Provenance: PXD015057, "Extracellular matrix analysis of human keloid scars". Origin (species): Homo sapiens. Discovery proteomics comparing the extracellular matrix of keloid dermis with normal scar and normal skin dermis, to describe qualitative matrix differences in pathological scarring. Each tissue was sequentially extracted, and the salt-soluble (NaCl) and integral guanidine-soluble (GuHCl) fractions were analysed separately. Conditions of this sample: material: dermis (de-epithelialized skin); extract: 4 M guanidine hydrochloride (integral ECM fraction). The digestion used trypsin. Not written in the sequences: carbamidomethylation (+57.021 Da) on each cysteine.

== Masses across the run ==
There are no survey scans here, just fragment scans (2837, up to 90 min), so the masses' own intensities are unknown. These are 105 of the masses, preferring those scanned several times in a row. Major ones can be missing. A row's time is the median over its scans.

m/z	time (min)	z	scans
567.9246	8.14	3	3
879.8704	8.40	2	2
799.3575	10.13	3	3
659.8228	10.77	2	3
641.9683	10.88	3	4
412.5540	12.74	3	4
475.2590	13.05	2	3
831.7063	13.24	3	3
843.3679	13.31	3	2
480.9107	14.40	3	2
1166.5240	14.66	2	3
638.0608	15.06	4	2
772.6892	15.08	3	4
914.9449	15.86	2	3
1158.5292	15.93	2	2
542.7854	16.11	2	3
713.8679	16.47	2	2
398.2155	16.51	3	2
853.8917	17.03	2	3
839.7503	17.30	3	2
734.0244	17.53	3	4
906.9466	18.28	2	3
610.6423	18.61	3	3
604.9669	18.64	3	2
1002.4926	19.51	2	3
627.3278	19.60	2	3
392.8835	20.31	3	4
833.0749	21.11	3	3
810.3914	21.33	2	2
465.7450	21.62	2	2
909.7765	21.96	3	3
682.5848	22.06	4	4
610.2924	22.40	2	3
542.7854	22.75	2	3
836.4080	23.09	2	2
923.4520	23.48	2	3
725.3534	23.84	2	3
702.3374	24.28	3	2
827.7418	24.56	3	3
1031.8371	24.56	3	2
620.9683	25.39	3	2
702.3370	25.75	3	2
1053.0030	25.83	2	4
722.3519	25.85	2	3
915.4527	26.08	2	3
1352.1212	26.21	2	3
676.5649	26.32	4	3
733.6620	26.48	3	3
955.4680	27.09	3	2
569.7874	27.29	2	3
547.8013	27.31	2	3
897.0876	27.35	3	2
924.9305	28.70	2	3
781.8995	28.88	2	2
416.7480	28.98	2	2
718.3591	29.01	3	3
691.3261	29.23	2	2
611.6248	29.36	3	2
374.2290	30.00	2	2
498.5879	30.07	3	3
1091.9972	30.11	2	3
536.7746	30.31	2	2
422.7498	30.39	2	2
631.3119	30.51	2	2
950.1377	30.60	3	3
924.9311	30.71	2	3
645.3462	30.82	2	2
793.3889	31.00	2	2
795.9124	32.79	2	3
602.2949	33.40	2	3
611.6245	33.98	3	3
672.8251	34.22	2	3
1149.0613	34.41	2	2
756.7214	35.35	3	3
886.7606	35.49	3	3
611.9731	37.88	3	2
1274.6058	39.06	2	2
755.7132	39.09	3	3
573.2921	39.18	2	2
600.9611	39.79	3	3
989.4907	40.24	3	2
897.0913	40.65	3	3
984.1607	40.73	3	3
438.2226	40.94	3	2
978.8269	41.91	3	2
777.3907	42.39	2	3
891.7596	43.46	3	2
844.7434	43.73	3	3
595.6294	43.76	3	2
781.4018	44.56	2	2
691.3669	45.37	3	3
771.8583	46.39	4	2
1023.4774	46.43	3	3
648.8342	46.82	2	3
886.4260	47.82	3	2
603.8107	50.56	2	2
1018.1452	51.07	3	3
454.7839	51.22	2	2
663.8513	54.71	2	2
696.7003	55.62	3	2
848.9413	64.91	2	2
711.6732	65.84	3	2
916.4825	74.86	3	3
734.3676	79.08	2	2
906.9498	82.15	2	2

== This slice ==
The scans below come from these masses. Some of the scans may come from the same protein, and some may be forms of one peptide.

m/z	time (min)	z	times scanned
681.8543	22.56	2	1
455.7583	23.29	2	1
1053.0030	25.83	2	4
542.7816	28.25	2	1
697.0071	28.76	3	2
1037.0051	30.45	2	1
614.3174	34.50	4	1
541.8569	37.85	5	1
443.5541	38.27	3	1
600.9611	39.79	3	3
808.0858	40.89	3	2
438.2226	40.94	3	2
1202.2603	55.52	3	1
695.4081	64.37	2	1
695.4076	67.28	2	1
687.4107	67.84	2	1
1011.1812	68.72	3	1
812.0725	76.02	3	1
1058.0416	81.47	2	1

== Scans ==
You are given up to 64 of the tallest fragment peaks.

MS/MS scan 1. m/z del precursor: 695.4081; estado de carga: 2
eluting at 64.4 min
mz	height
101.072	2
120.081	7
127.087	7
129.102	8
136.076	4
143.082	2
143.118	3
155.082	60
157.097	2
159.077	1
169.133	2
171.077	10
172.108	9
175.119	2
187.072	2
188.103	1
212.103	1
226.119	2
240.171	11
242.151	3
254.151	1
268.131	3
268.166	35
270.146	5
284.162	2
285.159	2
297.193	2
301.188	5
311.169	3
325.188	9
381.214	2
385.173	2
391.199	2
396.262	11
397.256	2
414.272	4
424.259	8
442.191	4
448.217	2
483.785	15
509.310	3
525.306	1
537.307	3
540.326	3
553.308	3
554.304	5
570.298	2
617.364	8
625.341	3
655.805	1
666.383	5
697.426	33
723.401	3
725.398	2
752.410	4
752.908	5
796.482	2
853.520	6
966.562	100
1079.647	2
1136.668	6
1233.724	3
Proposed peptide: GVPGLP[Oxidation]GVP[Oxidation]GLLGPK (medium, 75%); else something else (very low, 25%)
Annotation: 966.56 [y10]; 155.08 [internal PG]; 268.17 [internal PGL]; 697.43 [y7]; 483.79 [y10²⁺]; 396.26 [y4-H2O]; 171.08 [internal P[Oxidation]G]; 129.10 [a2]; 424.26 [b5]; 617.36 [y13²⁺]; 127.09 [internal PG-CO]; 1136.67 [y12]; 853.52 [y9]; 301.19 [y3]; 270.15 [internal P[Oxidation]GV]; 414.27 [y4]; 537.31 [b6]; 509.31 [a6]; 311.17 [b4]; 540.33 [y11²⁺]; 1233.72 [y13]; 284.16 [y3-NH3]; 157.10 [b2]; 381.21 [internal PGLP[Oxidation]]; 1079.65 [y11]; 143.08 [internal P[Oxidation]G-CO]; 254.15 [b3]

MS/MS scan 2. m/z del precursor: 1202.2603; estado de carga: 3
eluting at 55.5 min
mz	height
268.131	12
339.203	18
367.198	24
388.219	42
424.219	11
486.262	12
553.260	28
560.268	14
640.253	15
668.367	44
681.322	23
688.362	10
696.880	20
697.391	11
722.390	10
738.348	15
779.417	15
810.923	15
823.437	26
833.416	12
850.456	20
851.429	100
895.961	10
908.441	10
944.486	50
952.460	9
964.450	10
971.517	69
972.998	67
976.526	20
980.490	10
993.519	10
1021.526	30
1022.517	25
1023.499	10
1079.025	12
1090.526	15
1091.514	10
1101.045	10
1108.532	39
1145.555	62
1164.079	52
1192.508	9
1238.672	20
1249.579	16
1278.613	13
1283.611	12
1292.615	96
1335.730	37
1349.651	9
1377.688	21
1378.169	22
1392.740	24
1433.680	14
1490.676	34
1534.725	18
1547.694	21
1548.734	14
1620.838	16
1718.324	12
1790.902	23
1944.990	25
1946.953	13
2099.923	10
Proposed peptide: GIP[Oxidation]GPVGEQGLP[Oxidation]GSP[Oxidation]GPDGPP[Oxidation]GPMGPPGLP[Oxidation]GLKGDSGPK (very low, 35%); else something else (medium, 65%)
Annotation: 851.43 [b9]; 1292.62 [y28²⁺]; 971.52 [y10]; 973.00 [y21²⁺]; 1145.56 [y37³⁺]; 1164.08 [y25²⁺]; 944.49 [y20²⁺]; 668.37 [y14²⁺]; 388.22 [y4]; 1335.73 [y14]; 1021.53 [b11]; 553.26 [internal P[Oxidation]GPVGE]; 1944.99 [y21]; 1392.74 [y15]; 367.20 [internal P[Oxidation]GPV]; 1790.90 [y19]; 1377.69 [y30²⁺]; 696.88 [y15²⁺]; 1238.67 [y13]; 1534.73 [y33²⁺]; 1620.84 [y17]; 810.92 [y17²⁺]; 560.27 [y6]; 1278.61 [b14]; 486.26 [y10²⁺]; 268.13 [internal P[Oxidation]GP]; 1283.61 [y28-H2O²⁺]; 833.42 [b9-H2O]; 1079.03 [y23²⁺]; 424.22 [internal P[Oxidation]GPVG]; 688.36 [y7]; 895.96 [y19²⁺]; 908.44 [b10]

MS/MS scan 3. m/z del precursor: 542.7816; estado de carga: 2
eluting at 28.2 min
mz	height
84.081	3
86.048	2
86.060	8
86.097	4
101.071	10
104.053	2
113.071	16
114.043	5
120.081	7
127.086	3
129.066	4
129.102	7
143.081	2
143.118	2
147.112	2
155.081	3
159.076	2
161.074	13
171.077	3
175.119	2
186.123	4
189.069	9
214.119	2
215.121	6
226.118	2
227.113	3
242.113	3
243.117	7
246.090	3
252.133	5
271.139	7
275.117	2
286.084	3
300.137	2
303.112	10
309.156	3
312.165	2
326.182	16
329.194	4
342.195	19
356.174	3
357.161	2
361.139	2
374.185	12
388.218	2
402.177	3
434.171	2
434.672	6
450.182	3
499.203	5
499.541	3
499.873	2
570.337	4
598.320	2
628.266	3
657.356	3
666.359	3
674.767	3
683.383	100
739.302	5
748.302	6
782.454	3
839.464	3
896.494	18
Proposed peptide: GMGGVP[Oxidation]GALGPR (fairly high, 90%)
Annotation: 683.38 [y7]; 342.20 [y7²⁺]; 896.49 [y10]; 161.07 [a2]; 374.19 [a5]; 303.11 [b4]; 101.07 [internal GA-CO]; 189.07 [b2]; 86.10 [imm(L/I)]; 570.34 [y6]; 129.07 [internal GA]; 329.19 [y3]; 246.09 [b3]; 839.46 [y9]; 127.09 [internal GP-CO]; 171.08 [internal P[Oxidation]G]; 402.18 [b5]; 242.11 [internal P[Oxidation]GA]; 155.08 [internal GP]; 782.45 [y8]; 666.36 [y7-NH3]; 214.12 [internal GGV]; 175.12 [y1]; 275.12 [a4]; 104.05 [imm(M)]; 143.08 [internal P[Oxidation]G-CO]; 312.17 [y3-NH3]

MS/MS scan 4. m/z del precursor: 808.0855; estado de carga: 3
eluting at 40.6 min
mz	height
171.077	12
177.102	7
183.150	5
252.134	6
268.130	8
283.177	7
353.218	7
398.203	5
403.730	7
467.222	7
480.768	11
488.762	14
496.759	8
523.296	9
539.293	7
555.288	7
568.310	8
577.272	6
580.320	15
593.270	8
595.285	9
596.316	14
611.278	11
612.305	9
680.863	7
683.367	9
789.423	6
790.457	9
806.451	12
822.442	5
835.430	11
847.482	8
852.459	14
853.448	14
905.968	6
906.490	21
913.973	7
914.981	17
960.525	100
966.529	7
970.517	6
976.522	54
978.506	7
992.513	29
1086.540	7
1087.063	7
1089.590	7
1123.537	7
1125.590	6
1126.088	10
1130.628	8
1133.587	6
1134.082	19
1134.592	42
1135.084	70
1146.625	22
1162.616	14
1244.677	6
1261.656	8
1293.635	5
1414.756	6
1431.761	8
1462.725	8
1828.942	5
Proposed peptide: GPP[Oxidation]GSAGAPGKDGLNGLPGPIGPP[Oxidation]GPR (very low, 25%); else something else (medium, 75%)
Annotation: 960.53 [y10]; 1135.08 [y25²⁺ isotope]; 1134.59 [y25²⁺]; 906.49 [y19²⁺]; 596.32 [y6]; 806.45 [y8]; 480.77 [y10²⁺]; 611.28 [b8]; 1126.09 [y25-NH3²⁺]; 568.31 [internal PGKDGL]; 268.13 [b3]; 1462.73 [b17]; 593.27 [b8-H2O]; 1130.63 [y12]; 913.97 [b21²⁺]; 403.73 [y8²⁺]; 539.29 [y5]; 283.18 [internal PGK]; 1125.59 [y25-H2O²⁺]; 970.52 [y21²⁺]; 1244.68 [y13]; 789.42 [y8-NH3]; 252.13 [internal PGP]; 398.20 [internal PGKD]

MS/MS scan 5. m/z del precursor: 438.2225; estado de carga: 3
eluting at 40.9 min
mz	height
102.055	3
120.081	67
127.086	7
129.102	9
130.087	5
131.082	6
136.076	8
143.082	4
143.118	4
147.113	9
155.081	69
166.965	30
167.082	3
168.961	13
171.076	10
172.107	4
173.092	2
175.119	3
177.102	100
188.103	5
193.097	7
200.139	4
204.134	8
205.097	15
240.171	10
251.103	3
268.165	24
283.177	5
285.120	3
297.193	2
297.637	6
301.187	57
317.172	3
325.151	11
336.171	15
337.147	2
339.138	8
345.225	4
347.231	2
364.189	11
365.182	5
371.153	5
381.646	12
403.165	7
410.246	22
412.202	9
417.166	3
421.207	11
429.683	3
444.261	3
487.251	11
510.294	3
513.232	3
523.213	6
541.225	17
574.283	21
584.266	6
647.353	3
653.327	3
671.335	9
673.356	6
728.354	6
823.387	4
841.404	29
Proposed peptide: GFPGLP[Oxidation]GPSGEPGK (fairly high, 90%)
Annotation: 177.10 [a2]; 155.08 [internal PG]; 120.08 [imm(F)]; 301.19 [y3]; 841.40 [y9]; 268.17 [internal PGL]; 574.28 [y6]; 541.23 [internal P[Oxidation]GPSGE]; 205.10 [b2]; 336.17 [y7²⁺]; 487.25 [y5]; 421.21 [y9²⁺]; 171.08 [internal P[Oxidation]G]; 671.34 [y7]; 412.20 [y9-H2O²⁺]; 129.10 [y1-H2O]; 147.11 [y1]; 204.13 [y2]; 127.09 [internal PG-CO]; 728.35 [y8]; 371.15 [internal PSGE]; 130.09 [y1-NH3]; 283.18 [y3-H2O]; 823.39 [y9-H2O]; 143.08 [internal P[Oxidation]G-CO]; 102.06 [imm(E)]; 653.33 [y7-H2O]

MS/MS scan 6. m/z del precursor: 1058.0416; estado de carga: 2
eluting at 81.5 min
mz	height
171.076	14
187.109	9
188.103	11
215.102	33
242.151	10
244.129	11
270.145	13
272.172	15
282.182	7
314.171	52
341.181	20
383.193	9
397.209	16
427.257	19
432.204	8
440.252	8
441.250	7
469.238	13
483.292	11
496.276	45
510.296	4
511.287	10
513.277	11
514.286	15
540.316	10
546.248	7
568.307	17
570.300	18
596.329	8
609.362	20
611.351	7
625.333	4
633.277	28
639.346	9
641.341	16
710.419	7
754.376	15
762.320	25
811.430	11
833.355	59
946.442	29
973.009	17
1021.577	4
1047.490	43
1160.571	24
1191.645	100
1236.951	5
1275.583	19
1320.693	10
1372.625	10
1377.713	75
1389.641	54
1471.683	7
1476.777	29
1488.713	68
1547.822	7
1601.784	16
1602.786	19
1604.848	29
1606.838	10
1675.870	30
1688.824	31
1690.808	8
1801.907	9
Proposed peptide: DVVLSIVNDLTIAESNCPR (high, 99%)
Annotation: 1488.71 [y13]; 833.36 [y7]; 1389.64 [y12]; 314.17 [b3]; 496.28 [b5-H2O]; 1047.49 [y9]; 215.10 [b2]; 1688.82 [y15]; 946.44 [y8]; 633.28 [y5]; 762.32 [y6]; 1160.57 [y10]; 609.36 [b6-H2O]; 427.26 [b4]; 1602.79 [y14 isotope]; 1601.78 [y14]; 514.29 [b5]; 272.17 [y2]; 1372.63 [y12-NH3]; 1801.91 [y16]; 187.11 [a2]; 432.20 [y3]; 1471.68 [y13-NH3]; 546.25 [y4]

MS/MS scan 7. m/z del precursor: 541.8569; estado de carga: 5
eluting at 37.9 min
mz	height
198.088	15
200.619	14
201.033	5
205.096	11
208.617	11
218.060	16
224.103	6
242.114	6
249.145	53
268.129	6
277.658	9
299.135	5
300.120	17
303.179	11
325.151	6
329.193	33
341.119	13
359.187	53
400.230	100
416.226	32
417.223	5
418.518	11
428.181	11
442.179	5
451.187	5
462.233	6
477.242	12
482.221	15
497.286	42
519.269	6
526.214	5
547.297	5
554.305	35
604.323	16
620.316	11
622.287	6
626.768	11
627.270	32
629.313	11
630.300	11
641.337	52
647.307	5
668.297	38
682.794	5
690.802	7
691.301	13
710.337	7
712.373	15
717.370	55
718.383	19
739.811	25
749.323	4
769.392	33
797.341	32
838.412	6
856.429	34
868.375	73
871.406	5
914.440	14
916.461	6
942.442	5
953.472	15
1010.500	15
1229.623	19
Proposed peptide: GFSGLQGPP[Oxidation]GPP[Oxidation]GSP[Oxidation]GEQGPSGASGPAGPR (very low, 30%); else something else (medium, 70%)
Annotation: 400.23 [y4]; 249.15 [y5²⁺]; 641.34 [y7]; 497.29 [y5]; 554.31 [y6]; 856.43 [y10]; 329.19 [y3]; 769.39 [y9]; 300.12 [internal P[Oxidation]GE]; 712.37 [y8]; 953.47 [y11]; 1010.50 [y12]; 914.44 [b10]; 200.62 [y4²⁺]; 477.24 [y11²⁺]; 205.10 [b2]; 629.31 [b7-H2O]; 428.18 [internal P[Oxidation]GEQ]; 277.66 [y6²⁺]; 710.34 [y16-H2O²⁺]; 838.41 [y10-H2O]; 462.23 [b5]; 325.15 [internal GPP[Oxidation]G]; 224.10 [internal GPS-H2O]; 268.13 [internal GPP[Oxidation]]; 242.11 [internal GPS]; 647.31 [b7]; 299.14 [internal GPSG]

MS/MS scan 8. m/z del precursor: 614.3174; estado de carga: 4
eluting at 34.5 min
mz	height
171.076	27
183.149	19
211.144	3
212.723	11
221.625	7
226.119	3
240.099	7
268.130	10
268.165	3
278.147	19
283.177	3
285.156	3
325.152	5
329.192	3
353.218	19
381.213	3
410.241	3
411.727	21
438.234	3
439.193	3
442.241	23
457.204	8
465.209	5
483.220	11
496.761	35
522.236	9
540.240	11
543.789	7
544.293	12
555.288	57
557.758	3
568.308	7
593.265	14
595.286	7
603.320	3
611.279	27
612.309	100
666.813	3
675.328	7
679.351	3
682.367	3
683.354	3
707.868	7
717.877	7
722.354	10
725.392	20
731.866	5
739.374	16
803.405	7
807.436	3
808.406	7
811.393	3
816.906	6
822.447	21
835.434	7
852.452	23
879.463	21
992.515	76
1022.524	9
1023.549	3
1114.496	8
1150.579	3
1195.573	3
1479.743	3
Proposed peptide: GPP[Oxidation]GSAGAPGKDGLNGLP[Oxidation]GPIGP[Oxidation]P[Oxidation]GPR (low, 45%); else GP[Oxidation]PGSAGAPGKDGLNGLP[Oxidation]GPIGP[Oxidation]P[Oxidation]GPR (very low, 20%); else something else (very low, 35%)
Annotation, taking the likeliest candidate: 612.31 [y6]; 992.52 [y10]; 555.29 [y5]; 496.76 [y10²⁺]; 611.28 [b8]; 171.08 [internal P[Oxidation]G]; 442.24 [y4]; 822.45 [y8]; 411.73 [y8²⁺]; 879.46 [y9]; 725.39 [y7]; 278.15 [y5²⁺]; 183.15 [internal PI-CO]; 593.27 [b8-H2O]; 540.24 [b7]; 483.22 [b6]; 268.13 [b3]; 457.20 [internal P[Oxidation]GSAGA]; 221.63 [y4²⁺]; 675.33 [b16²⁺]; 568.31 [internal PGKDGL]; 595.29 [y6-NH3]; 816.91 [b19²⁺]; 731.87 [b17²⁺]; 325.15 [b4]; 465.21 [b6-H2O]; 329.19 [y3]; 283.18 [internal PGK]; 666.81 [b16-NH3²⁺]; 285.16 [internal GLN]; 438.23 [internal P[Oxidation]GPIG]; 226.12 [internal GAP]; 211.14 [internal PI]; 1150.58 [y25²⁺]; 381.21 [internal LP[Oxidation]GP]; 268.17 [internal GPI]

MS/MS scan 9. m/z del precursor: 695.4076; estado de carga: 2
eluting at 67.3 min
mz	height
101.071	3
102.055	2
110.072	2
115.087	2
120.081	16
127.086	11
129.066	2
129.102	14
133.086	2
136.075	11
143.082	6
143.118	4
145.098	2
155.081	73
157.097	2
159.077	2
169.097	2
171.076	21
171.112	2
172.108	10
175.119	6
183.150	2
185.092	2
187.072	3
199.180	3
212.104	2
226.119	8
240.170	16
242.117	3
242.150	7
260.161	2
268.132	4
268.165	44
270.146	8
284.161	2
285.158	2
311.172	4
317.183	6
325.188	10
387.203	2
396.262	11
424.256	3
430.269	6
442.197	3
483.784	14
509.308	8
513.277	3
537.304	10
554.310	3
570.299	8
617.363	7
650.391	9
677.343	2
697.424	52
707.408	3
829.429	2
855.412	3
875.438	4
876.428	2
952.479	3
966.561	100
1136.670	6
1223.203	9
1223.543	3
Proposed peptide: GVPGLP[Oxidation]GVPGLLGP[Oxidation]K (medium, 75%); else something else (very low, 25%)
Annotation: 966.56 [y10]; 697.42 [y7]; 268.17 [internal PGL]; 483.78 [y10²⁺]; 129.10 [a2]; 396.26 [a5]; 537.30 [b6]; 509.31 [a6]; 270.15 [internal P[Oxidation]GV]; 242.15 [y2-H2O]; 617.36 [y13²⁺]; 430.27 [y4]; 317.18 [y3]; 1136.67 [y12]; 311.17 [b4]; 424.26 [b5]; 157.10 [b2]; 284.16 [internal GLP[Oxidation]]; 260.16 [y2]

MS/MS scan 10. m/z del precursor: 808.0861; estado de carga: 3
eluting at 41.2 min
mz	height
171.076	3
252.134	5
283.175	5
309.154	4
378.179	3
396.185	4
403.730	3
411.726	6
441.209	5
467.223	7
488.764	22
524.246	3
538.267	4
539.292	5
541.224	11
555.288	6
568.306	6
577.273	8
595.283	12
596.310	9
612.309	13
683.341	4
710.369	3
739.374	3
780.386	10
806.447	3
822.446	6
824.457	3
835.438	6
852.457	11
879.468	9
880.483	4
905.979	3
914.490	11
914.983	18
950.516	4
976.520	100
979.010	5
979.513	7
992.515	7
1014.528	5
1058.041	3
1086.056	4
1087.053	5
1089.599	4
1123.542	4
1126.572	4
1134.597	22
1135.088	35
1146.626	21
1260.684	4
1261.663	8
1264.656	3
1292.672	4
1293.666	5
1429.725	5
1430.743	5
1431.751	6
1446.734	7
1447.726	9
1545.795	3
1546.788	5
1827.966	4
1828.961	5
Proposed peptide: GPPGSAGAPGKDGLNGLPGPIGPP[Oxidation]GP[Oxidation]R (low, 55%); else GPPGSAGAPGKDGLNGLPGPIGP[Oxidation]P[Oxidation]GPR (very low, 15%); else something else (very low, 30%)
Annotation, taking the likeliest candidate: 976.52 [y10]; 1134.60 [y25²⁺]; 488.76 [y10²⁺]; 1146.63 [y12]; 914.98 [y19²⁺ isotope]; 612.31 [y6]; 595.28 [b8]; 914.49 [y19²⁺]; 1447.73 [b17 isotope]; 879.47 [y9]; 577.27 [b8-H2O]; 1446.73 [b17]; 467.22 [b6]; 555.29 [y5]; 822.45 [y8]; 411.73 [y8²⁺]; 568.31 [internal PGKDGL]; 441.21 [y4-NH3]; 283.18 [internal PGK]; 252.13 [b3]; 1546.79 [y16 isotope]; 1828.96 [y19 isotope]; 309.15 [b4]; 396.19 [b5]; 1089.60 [y11]; 1086.06 [y24²⁺]; 1827.97 [y19]; 538.27 [y5-NH3]; 905.98 [b21²⁺]; 171.08 [internal P[Oxidation]G]; 378.18 [b5-H2O]; 524.25 [b7]; 1545.80 [y16]

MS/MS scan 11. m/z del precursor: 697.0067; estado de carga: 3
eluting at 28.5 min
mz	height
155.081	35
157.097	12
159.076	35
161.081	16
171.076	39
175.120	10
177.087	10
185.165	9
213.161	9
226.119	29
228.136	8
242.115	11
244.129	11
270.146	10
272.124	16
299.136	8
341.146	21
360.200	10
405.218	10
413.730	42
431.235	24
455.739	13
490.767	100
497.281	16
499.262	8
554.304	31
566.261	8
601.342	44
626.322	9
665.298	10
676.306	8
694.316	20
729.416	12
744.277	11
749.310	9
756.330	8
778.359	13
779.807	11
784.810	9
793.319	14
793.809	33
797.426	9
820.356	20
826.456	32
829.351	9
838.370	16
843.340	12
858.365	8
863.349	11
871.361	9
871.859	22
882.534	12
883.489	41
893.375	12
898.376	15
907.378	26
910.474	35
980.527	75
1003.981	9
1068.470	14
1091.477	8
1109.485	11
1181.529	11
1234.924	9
Proposed peptide: GSPGADGPAGAP[Oxidation]GTPGPQGIAGQR (low, 40%); else something else (low, 60%)
Annotation: 490.77 [y10²⁺]; 980.53 [y10]; 601.34 [y6]; 413.73 [y8²⁺]; 883.49 [y9]; 171.08 [internal P[Oxidation]G]; 155.08 [internal PG]; 159.08 [internal GT]; 826.46 [y8]; 226.12 [internal PQ]; 431.24 [y4]; 341.15 [internal PGAD]; 820.36 [b11-H2O]; 272.12 [internal P[Oxidation]GT]; 838.37 [b11]; 1109.49 [b14]; 242.12 [b3]; 175.12 [y1]; 360.20 [y3]; 405.22 [y8-NH3²⁺]; 626.32 [y13²⁺]; 1091.48 [b14-H2O]; 299.14 [b4]

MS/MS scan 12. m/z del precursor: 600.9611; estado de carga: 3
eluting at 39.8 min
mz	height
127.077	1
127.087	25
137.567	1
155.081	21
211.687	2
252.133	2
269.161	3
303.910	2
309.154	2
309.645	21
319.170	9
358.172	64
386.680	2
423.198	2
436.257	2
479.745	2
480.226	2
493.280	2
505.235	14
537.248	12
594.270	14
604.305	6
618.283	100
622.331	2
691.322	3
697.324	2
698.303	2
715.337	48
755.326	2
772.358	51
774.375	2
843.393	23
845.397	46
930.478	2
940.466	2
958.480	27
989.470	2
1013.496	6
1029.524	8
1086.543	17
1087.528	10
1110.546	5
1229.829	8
Proposed peptide: GPPGPMGPPGLAGPP[Oxidation]GESGR (fairly high, 90%)
Annotation: 618.28 [y6]; 358.17 [y7²⁺]; 772.36 [y8]; 715.34 [y7]; 845.40 [b10]; 958.48 [b11]; 127.09 [a2]; 843.39 [y9]; 155.08 [b2]; 309.65 [y6²⁺]; 1086.54 [b13]; 594.27 [b7]; 505.24 [y5]; 537.25 [b6]; 319.17 [y3]; 1029.52 [b12]; 604.31 [y13²⁺]; 1013.50 [y11]; 1110.55 [y12]; 691.32 [b8]; 698.30 [y7-NH3]; 940.47 [b11-H2O]; 386.68 [y8²⁺]; 252.13 [b3]; 309.15 [b4]; 697.32 [y7-H2O]; 755.33 [y8-NH3]; 480.23 [internal PPGPM]; 436.26 [internal PPGLA]

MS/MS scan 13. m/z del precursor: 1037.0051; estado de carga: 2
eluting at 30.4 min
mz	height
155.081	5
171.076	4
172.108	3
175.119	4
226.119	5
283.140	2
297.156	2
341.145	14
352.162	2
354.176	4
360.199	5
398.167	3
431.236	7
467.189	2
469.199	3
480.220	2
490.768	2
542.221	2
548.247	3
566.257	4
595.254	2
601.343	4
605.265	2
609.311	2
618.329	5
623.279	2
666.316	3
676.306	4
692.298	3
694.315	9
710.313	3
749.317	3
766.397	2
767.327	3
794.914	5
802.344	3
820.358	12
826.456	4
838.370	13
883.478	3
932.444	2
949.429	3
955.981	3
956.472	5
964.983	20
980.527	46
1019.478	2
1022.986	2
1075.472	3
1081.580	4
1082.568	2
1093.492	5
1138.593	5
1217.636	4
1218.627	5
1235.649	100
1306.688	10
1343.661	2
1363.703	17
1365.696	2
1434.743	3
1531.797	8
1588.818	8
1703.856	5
Proposed peptide: GSPGADGPAGAPGTPGPQGIAGQR (high, 99%)
Annotation: 1235.65 [y13]; 980.53 [y10]; 964.98 [y22²⁺]; 1363.70 [y15]; 341.15 [internal PGAD]; 838.37 [b11]; 820.36 [b11-H2O]; 1306.69 [y14]; 1531.80 [y17]; 1588.82 [y18]; 431.24 [y4]; 618.33 [y13²⁺]; 1218.63 [y13-NH3]; 226.12 [internal PQ]; 794.91 [y18²⁺]; 1138.59 [y12]; 155.08 [internal PG]; 956.47 [y22-NH3²⁺]; 360.20 [y3]; 1703.86 [y19]; 1093.49 [b14]; 175.12 [y1]; 826.46 [y8]; 1217.64 [y13-H2O]; 601.34 [y6]; 1081.58 [y11]; 955.98 [y22-H2O²⁺]; 883.48 [y9]; 692.30 [b9-H2O]; 767.33 [b10]; 398.17 [internal PGADG]; 1434.74 [y16]; 1075.47 [b14-H2O]; 749.32 [b10-H2O]; 710.31 [b9]; 766.40 [y17²⁺]; 467.19 [b6-H2O]; 297.16 [internal PAGA]; 542.22 [b7]; 352.16 [b5-H2O]; 283.14 [internal GPQ]

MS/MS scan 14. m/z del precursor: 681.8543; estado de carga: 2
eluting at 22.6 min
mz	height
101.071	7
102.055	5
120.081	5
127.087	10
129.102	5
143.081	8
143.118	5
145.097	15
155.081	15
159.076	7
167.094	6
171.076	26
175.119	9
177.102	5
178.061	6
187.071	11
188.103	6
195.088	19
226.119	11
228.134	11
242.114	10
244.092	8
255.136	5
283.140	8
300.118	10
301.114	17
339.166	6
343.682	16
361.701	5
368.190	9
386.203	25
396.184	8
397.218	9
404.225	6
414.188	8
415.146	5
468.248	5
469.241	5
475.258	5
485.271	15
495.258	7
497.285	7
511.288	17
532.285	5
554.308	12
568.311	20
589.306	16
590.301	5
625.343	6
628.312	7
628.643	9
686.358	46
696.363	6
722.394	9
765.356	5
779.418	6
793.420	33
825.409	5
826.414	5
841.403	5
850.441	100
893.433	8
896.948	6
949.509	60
Proposed peptide: GEGGIVGPQGPP[Oxidation]GPK (medium, 65%); else something else (very low, 35%)
Annotation: 850.44 [y9]; 949.51 [y10]; 793.42 [y8]; 568.31 [y6]; 511.29 [y5]; 301.11 [b4]; 187.07 [b2]; 228.13 [internal GGI]; 397.22 [y8²⁺]; 244.09 [b3]; 283.14 [internal GPQ]; 396.18 [b5-H2O]; 101.07 [imm(Q)]; 495.26 [b6-H2O]; 159.08 [a2]; 696.36 [y7]; 102.06 [imm(E)]; 475.26 [y10²⁺]; 129.10 [y1-H2O]

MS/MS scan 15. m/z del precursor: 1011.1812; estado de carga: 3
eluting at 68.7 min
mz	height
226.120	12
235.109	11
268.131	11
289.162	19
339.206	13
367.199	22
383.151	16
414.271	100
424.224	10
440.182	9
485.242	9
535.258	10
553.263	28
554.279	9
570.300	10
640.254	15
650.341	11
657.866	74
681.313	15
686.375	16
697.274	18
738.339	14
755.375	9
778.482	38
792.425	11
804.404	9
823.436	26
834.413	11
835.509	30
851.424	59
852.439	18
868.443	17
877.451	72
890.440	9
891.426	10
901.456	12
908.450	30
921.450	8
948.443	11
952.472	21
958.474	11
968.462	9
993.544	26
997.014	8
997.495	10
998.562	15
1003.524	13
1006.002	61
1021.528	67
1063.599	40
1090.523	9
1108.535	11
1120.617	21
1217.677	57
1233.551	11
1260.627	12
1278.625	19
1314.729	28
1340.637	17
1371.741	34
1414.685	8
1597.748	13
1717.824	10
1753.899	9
Proposed peptide: GIP[Oxidation]GPVGEQGLP[Oxidation]GSP[Oxidation]GPDGPPGPMGPPGLPGLK (very low, 30%); else something else (medium, 70%)
Annotation: 414.27 [y4]; 657.87 [y14²⁺]; 877.45 [y19²⁺]; 1021.53 [b11]; 1006.00 [y22²⁺]; 851.42 [b9]; 1217.68 [y13]; 1063.60 [y11]; 778.48 [y8]; 1371.74 [y15]; 908.45 [b10]; 835.51 [y9]; 1314.73 [y14]; 553.26 [internal P[Oxidation]GPVGE]; 823.44 [a9]; 367.20 [internal P[Oxidation]GPV]; 1120.62 [y12]; 1278.63 [b14]; 868.44 [y19-H2O²⁺]; 686.38 [y15²⁺]; 1003.52 [b11-H2O]; 1260.63 [b14-H2O]; 792.43 [y17²⁺]; 268.13 [internal P[Oxidation]GP]; 834.41 [b9-NH3]; 891.43 [b10-NH3]; 1717.82 [b19]; 997.50 [y22-NH3²⁺]; 1753.90 [y19]; 890.44 [b10-H2O]; 997.01 [y22-H2O²⁺]

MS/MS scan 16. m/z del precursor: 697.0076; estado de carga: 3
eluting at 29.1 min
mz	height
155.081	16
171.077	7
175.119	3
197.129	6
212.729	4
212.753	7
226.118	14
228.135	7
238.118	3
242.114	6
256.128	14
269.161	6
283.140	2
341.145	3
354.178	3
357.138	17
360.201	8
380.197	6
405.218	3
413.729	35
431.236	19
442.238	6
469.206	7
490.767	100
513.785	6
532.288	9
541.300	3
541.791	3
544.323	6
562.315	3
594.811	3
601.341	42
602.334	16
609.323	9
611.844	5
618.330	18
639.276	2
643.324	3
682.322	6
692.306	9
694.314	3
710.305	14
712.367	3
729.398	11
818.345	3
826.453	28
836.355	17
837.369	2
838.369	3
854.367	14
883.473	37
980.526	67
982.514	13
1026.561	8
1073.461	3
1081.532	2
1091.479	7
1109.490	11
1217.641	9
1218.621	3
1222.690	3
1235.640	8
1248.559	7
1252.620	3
Proposed peptide: no reliable match

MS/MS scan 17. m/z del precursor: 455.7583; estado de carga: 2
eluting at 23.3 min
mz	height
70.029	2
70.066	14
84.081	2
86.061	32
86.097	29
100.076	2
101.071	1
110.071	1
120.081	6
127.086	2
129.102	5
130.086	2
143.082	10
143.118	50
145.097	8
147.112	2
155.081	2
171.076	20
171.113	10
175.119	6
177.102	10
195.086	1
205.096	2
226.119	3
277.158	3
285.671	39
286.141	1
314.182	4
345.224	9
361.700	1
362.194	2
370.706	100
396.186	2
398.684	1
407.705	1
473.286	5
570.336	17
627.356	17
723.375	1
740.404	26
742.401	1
Proposed peptide: GLP[Oxidation]GPQGLR (fairly high, 90%)
Annotation: 370.71 [y7²⁺]; 143.12 [a2]; 285.67 [y5²⁺]; 86.10 [imm(L/I)]; 740.40 [y7]; 171.08 [internal P[Oxidation]G]; 570.34 [y5]; 627.36 [y6]; 70.07 [imm(P)]; 171.11 [b2]; 143.08 [internal P[Oxidation]G-CO]; 345.22 [y3]; 175.12 [y1]; 473.29 [y4]; 314.18 [y6²⁺]; 277.16 [y5-NH3²⁺]; 226.12 [internal PQ]; 396.19 [internal P[Oxidation]GPQ]; 155.08 [internal GP]; 362.19 [y7-NH3²⁺]; 127.09 [internal GP-CO]; 101.07 [imm(Q)]; 723.38 [y7-NH3]

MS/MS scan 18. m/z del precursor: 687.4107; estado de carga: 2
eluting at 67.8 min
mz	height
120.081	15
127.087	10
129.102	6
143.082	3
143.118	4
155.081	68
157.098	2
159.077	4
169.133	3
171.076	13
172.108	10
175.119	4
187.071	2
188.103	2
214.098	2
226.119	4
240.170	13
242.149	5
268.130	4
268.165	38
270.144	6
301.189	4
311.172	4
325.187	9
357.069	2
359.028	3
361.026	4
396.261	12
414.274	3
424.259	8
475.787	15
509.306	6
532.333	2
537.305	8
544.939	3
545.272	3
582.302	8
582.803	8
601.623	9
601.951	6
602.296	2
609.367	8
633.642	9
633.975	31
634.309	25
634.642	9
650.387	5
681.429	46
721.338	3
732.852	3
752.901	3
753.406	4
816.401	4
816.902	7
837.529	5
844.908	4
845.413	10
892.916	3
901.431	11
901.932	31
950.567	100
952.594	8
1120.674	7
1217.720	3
Proposed peptide: GVPGLP[Oxidation]GVPGLLGPK (fairly high, 90%)
Annotation: 950.57 [y10]; 681.43 [y7]; 268.17 [internal PGL]; 475.79 [y10²⁺]; 396.26 [y4-H2O]; 537.31 [b6]; 424.26 [b5]; 609.37 [y13²⁺]; 1120.67 [y12]; 129.10 [a2]; 270.14 [internal P[Oxidation]GV]; 509.31 [a6]; 837.53 [y9]; 650.39 [y14-NH3²⁺]; 311.17 [b4]; 301.19 [y3]; 414.27 [y4]; 1217.72 [y13]; 157.10 [b2]; 532.33 [y11²⁺]

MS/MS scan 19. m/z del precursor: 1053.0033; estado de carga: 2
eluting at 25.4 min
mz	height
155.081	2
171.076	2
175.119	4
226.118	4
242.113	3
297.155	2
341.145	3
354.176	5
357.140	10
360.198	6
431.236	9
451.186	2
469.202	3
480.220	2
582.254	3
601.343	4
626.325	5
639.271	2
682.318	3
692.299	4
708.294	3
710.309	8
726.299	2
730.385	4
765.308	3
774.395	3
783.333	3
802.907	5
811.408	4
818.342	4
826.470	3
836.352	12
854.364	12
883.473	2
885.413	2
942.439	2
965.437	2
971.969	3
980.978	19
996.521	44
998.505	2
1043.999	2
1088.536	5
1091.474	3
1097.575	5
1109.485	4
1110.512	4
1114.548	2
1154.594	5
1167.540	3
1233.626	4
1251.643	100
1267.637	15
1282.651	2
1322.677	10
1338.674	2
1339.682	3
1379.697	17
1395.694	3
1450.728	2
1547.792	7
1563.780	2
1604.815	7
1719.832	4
Relative to scan 13, the neutral mass is about 32.00 Da heavier. Recurring here: scan 13's y1, y3, y4, y6 and y9. Shifted by that mass, divided by the ion's charge: that scan's y22²⁺ to 980.98.
Proposed peptide: GSP[Oxidation]GADGPAGAPGTP[Oxidation]GPQGIAGQR (low, 60%); else something else (low, 40%)
Annotation: 1251.64 [y13]; 996.52 [y10]; 980.98 [y22²⁺]; 1379.70 [y15]; 854.36 [b11]; 836.35 [b11-H2O]; 357.14 [internal P[Oxidation]GAD]; 1322.68 [y14]; 431.24 [y4]; 1547.79 [y17]; 1604.82 [y18]; 360.20 [y3]; 626.33 [y13²⁺]; 1154.59 [y12]; 802.91 [y18²⁺]; 1097.58 [y11]; 1233.63 [y13-H2O]; 1109.49 [b14]; 601.34 [y6]; 175.12 [y1]; 226.12 [internal PQ]; 1719.83 [y19]; 971.97 [y22-H2O²⁺]; 1091.47 [b14-H2O]; 708.29 [b9-H2O]; 774.40 [y17²⁺]; 765.31 [b10-H2O]; 242.11 [internal P[Oxidation]GA]; 783.33 [b10]; 341.15 [internal ADGP]; 883.47 [y9]; 171.08 [internal P[Oxidation]G]; 1450.73 [y16]; 1044.00 [parent-H2O²⁺]; 297.16 [internal PAGA]; 726.30 [b9]; 155.08 [internal GP]

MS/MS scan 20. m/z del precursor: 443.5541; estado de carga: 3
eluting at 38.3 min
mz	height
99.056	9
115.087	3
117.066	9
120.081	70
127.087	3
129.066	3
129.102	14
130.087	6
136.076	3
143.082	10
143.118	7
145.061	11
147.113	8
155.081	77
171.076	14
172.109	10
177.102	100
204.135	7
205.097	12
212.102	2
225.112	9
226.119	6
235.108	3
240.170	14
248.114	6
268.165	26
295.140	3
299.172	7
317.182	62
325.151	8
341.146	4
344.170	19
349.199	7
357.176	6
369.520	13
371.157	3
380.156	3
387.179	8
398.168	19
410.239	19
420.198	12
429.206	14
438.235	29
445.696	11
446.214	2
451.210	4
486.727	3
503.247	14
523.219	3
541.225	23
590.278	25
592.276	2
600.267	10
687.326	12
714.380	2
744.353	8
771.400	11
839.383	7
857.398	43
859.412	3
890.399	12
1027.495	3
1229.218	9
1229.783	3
Against scan 5, this peptide measures about 15.99 Da heavier. Recurring here: that scan's b2, y1 and y2. Moved by the same mass, divided by the ion's charge: that scan's y3 to 317.18, y5 to 503.25, y6 to 590.28, y7 to 687.33, y7²⁺ to 344.17.
Proposed peptide: GFPGLP[Oxidation]GPSGEP[Oxidation]GK (fairly high, 90%)
Annotation: 177.10 [a2]; 155.08 [internal PG]; 120.08 [imm(F)]; 317.18 [y3]; 857.40 [y9]; 438.24 [internal PGLP[Oxidation]G]; 268.17 [internal PGL]; 590.28 [y6]; 541.23 [internal P[Oxidation]GPSGE]; 344.17 [y7²⁺]; 171.08 [internal P[Oxidation]G]; 503.25 [y5]; 429.21 [y9²⁺]; 129.10 [y1-H2O]; 205.10 [b2]; 420.20 [y9-H2O²⁺]; 687.33 [y7]; 145.06 [internal SG]; 143.08 [internal P[Oxidation]G-CO]; 117.07 [internal SG-CO]; 744.35 [y8]; 147.11 [y1]; 204.14 [y2]; 839.38 [y9-H2O]; 299.17 [y3-H2O]; 130.09 [y1-NH3]; 127.09 [internal PG-CO]; 371.16 [internal PSGE]; 1027.50 [y11]

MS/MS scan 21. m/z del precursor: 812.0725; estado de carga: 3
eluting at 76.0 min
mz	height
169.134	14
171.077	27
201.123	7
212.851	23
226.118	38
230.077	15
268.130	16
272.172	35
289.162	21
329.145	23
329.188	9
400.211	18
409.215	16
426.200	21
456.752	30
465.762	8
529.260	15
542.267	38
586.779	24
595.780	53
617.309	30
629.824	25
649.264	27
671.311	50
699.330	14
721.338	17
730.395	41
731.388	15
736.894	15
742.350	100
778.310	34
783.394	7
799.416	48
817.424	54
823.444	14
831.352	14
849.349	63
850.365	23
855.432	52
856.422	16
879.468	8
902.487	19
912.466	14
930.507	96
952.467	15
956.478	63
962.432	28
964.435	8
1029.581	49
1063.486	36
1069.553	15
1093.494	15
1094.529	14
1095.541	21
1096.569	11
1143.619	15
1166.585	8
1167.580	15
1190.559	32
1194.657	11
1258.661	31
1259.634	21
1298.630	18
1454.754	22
Proposed peptide: M[Oxidation]RDVVLSIVNDLTIAESNCP[Oxidation]R (low, 40%); else something else (low, 60%)
Annotation: 930.51 [b8]; 849.35 [y7]; 817.42 [b7]; 1029.58 [b9]; 799.42 [b7-H2O]; 730.40 [b6]; 1063.49 [y9]; 778.31 [y6]; 1258.66 [b11]; 617.31 [b5]; 456.75 [b8-H2O²⁺]; 962.43 [y8]; 649.26 [y5]; 629.82 [b11²⁺]; 329.15 [internal VND]; 1454.75 [b13-H2O]; 400.21 [b7-H2O²⁺]; 409.22 [b7²⁺]; 230.08 [internal ND]; 736.89 [b13²⁺]; 1143.62 [b10]; 831.35 [y7-H2O]; 465.76 [b8²⁺]; 201.12 [internal LS]

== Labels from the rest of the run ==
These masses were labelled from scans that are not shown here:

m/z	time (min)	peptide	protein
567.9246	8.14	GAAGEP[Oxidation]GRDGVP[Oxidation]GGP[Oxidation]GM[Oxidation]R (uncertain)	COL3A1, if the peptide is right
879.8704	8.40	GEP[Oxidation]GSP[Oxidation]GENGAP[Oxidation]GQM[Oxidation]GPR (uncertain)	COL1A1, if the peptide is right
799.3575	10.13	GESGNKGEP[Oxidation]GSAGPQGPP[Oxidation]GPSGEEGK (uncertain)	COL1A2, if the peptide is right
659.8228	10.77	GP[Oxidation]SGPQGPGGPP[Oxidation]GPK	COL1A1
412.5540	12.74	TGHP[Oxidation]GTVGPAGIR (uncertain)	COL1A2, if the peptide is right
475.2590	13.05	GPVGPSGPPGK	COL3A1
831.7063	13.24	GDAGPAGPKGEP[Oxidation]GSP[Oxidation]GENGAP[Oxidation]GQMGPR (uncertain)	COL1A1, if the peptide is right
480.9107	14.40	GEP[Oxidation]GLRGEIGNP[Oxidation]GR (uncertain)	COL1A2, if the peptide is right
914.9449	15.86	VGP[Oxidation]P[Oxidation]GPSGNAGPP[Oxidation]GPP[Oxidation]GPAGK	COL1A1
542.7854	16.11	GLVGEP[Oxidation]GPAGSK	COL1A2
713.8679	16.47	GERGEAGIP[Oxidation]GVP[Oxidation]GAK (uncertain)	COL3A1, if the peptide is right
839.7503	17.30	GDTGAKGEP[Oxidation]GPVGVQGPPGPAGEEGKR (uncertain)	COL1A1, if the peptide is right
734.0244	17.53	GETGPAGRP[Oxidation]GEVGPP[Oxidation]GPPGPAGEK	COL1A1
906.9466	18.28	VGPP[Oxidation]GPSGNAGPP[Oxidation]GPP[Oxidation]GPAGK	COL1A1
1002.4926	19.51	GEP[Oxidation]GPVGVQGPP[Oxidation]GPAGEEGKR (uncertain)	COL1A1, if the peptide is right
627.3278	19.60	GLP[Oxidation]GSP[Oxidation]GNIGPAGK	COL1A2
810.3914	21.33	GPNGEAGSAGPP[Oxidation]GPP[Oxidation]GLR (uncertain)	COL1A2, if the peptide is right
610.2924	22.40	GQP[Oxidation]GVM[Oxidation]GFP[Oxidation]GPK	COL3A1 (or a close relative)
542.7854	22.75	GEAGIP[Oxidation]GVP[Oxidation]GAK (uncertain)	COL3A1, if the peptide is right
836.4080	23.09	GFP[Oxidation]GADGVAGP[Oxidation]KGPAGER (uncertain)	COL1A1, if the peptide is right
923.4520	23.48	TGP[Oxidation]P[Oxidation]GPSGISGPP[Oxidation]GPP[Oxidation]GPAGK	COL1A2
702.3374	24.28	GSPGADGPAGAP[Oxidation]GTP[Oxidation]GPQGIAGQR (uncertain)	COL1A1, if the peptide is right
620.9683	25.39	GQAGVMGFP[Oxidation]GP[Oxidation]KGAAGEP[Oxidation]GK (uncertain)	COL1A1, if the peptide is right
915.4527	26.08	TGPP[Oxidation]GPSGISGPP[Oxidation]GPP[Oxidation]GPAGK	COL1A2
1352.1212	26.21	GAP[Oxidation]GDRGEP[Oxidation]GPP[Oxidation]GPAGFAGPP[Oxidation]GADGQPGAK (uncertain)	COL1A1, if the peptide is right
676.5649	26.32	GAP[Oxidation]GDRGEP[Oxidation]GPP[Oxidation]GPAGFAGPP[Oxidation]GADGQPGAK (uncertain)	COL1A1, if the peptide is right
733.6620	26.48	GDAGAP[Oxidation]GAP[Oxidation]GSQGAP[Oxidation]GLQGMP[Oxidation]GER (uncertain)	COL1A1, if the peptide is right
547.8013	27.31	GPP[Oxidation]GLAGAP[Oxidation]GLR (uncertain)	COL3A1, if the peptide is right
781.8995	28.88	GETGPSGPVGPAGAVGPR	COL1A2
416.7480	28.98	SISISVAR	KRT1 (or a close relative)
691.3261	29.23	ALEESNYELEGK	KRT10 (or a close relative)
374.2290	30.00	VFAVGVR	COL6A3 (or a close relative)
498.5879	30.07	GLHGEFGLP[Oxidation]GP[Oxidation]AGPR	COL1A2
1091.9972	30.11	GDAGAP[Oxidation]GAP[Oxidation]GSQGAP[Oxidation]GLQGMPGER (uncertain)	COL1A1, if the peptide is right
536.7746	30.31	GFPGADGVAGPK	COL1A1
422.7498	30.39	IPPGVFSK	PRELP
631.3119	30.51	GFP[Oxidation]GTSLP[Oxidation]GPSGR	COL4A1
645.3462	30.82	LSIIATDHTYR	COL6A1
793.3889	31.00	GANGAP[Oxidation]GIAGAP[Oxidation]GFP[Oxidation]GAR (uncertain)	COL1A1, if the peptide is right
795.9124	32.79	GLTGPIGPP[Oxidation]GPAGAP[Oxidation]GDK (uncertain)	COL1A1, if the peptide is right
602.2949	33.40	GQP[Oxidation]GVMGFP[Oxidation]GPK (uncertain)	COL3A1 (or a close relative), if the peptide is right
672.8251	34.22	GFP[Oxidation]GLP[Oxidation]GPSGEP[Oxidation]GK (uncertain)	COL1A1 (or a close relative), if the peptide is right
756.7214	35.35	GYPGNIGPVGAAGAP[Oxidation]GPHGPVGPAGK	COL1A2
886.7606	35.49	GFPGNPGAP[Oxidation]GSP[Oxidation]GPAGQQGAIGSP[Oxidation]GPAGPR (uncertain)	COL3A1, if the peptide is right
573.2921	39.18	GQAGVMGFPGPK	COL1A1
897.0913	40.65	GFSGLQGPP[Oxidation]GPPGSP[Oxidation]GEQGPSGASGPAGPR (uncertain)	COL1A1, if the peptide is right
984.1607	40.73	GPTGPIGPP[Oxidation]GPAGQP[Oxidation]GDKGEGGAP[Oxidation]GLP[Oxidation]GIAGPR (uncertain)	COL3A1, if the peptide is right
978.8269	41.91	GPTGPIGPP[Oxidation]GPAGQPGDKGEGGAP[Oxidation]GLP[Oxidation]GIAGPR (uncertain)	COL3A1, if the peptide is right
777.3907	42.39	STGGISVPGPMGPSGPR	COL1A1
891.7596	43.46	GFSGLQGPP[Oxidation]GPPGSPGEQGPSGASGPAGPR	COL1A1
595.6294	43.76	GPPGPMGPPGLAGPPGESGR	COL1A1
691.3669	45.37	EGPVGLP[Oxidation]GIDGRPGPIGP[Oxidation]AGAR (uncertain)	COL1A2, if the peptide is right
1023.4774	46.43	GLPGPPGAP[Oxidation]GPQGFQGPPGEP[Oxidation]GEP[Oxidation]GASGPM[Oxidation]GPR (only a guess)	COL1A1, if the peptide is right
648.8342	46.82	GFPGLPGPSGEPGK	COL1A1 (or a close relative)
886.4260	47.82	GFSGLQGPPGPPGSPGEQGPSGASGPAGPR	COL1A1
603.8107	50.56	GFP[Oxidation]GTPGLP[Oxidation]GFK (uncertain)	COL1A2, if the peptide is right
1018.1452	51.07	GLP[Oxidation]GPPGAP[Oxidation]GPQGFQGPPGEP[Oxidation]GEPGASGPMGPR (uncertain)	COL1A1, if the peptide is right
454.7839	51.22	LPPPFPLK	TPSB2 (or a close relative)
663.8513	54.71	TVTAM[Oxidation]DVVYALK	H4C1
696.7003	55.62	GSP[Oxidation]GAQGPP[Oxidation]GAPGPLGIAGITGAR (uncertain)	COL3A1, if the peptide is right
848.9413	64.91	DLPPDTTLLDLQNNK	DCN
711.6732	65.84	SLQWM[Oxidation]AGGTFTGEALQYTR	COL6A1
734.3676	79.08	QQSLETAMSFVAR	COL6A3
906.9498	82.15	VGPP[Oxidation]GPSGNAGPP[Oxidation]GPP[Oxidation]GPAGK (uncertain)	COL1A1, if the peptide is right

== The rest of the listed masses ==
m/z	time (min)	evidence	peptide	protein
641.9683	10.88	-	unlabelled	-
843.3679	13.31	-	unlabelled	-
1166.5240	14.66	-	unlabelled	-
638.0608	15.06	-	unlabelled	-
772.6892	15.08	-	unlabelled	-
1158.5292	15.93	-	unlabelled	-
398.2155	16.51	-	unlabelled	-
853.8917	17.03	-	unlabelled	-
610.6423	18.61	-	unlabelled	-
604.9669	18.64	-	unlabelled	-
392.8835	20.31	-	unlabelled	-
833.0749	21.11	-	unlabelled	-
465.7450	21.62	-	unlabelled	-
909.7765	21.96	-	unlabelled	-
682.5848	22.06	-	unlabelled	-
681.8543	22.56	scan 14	GEGGIVGPQGPP[Oxidation]GPK (uncertain)	COL8A1, if the peptide is right
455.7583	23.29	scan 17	GLP[Oxidation]GPQGLR	COL8A1 (or a close relative)
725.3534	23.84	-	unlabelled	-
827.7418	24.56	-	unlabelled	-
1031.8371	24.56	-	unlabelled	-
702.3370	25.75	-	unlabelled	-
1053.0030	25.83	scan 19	GSP[Oxidation]GADGPAGAPGTP[Oxidation]GPQGIAGQR (uncertain)	COL1A1, if the peptide is right
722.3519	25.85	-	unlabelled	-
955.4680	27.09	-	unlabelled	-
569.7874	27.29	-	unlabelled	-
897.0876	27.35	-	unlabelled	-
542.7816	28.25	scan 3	GMGGVP[Oxidation]GALGPR	COL8A1
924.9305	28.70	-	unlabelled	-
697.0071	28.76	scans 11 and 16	GSPGADGPAGAP[Oxidation]GTPGPQGIAGQR (only a guess)	COL1A1, if the peptide is right
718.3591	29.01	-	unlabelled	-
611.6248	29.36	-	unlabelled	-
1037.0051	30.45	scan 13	GSPGADGPAGAPGTPGPQGIAGQR	COL1A1
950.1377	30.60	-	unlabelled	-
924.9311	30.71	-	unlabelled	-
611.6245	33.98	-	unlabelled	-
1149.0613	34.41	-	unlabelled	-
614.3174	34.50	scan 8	GPP[Oxidation]GSAGAPGKDGLNGLP[Oxidation]GPIGP[Oxidation]P[Oxidation]GPR (only a guess)	COL1A1, if the peptide is right
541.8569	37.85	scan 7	GFSGLQGPP[Oxidation]GPP[Oxidation]GSP[Oxidation]GEQGPSGASGPAGPR (only a guess)	COL1A1, if the peptide is right
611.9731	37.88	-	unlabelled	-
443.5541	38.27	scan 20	GFPGLP[Oxidation]GPSGEP[Oxidation]GK	COL1A1 (or a close relative)
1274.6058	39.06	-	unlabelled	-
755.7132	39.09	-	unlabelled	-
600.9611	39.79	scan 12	GPPGPMGPPGLAGPP[Oxidation]GESGR	COL1A1
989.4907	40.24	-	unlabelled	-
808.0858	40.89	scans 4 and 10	GPPGSAGAPGKDGLNGLPGPIGPP[Oxidation]GP[Oxidation]R (uncertain)	COL1A1, if the peptide is right
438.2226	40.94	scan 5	GFPGLP[Oxidation]GPSGEPGK	COL1A1 (or a close relative)
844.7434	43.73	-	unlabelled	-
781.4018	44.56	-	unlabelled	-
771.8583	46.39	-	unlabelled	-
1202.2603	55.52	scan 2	GIP[Oxidation]GPVGEQGLP[Oxidation]GSP[Oxidation]GPDGPP[Oxidation]GPMGPPGLP[Oxidation]GLKGDSGPK (only a guess)	COL5A1, if the peptide is right
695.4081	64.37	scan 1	GVPGLP[Oxidation]GVP[Oxidation]GLLGPK (uncertain)	COL8A1, if the peptide is right
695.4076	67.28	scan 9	GVPGLP[Oxidation]GVPGLLGP[Oxidation]K (uncertain)	COL8A1, if the peptide is right
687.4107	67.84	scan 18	GVPGLP[Oxidation]GVPGLLGPK	COL8A1
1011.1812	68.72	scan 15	GIP[Oxidation]GPVGEQGLP[Oxidation]GSP[Oxidation]GPDGPPGPMGPPGLPGLK (only a guess)	COL5A1, if the peptide is right
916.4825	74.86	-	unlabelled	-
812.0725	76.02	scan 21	M[Oxidation]RDVVLSIVNDLTIAESNCP[Oxidation]R (only a guess)	COL6A3, if the peptide is right
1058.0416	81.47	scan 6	DVVLSIVNDLTIAESNCPR	COL6A3

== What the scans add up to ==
- Scans 3, 17 and 18: 3 peptides of Collagen alpha-1(VIII) chain (COL8A1, P27658). These scans cover residues 229-237, 363-374 and 468-482 of its 744 residues. 1 of the peptides could also come from a close relative. Scans 1, 9 and 14 may belong here too.
- Scans 5, 12, 13 and 20: 3 peptides of Collagen alpha-1(I) chain (COL1A1, P02452). These scans cover residues 935-958, 971-984 and 995-1014 of its 1464 residues. 1 of the peptides could also come from a close relative. Scans 4, 7, 8, 10, 11 and 19 may belong here too.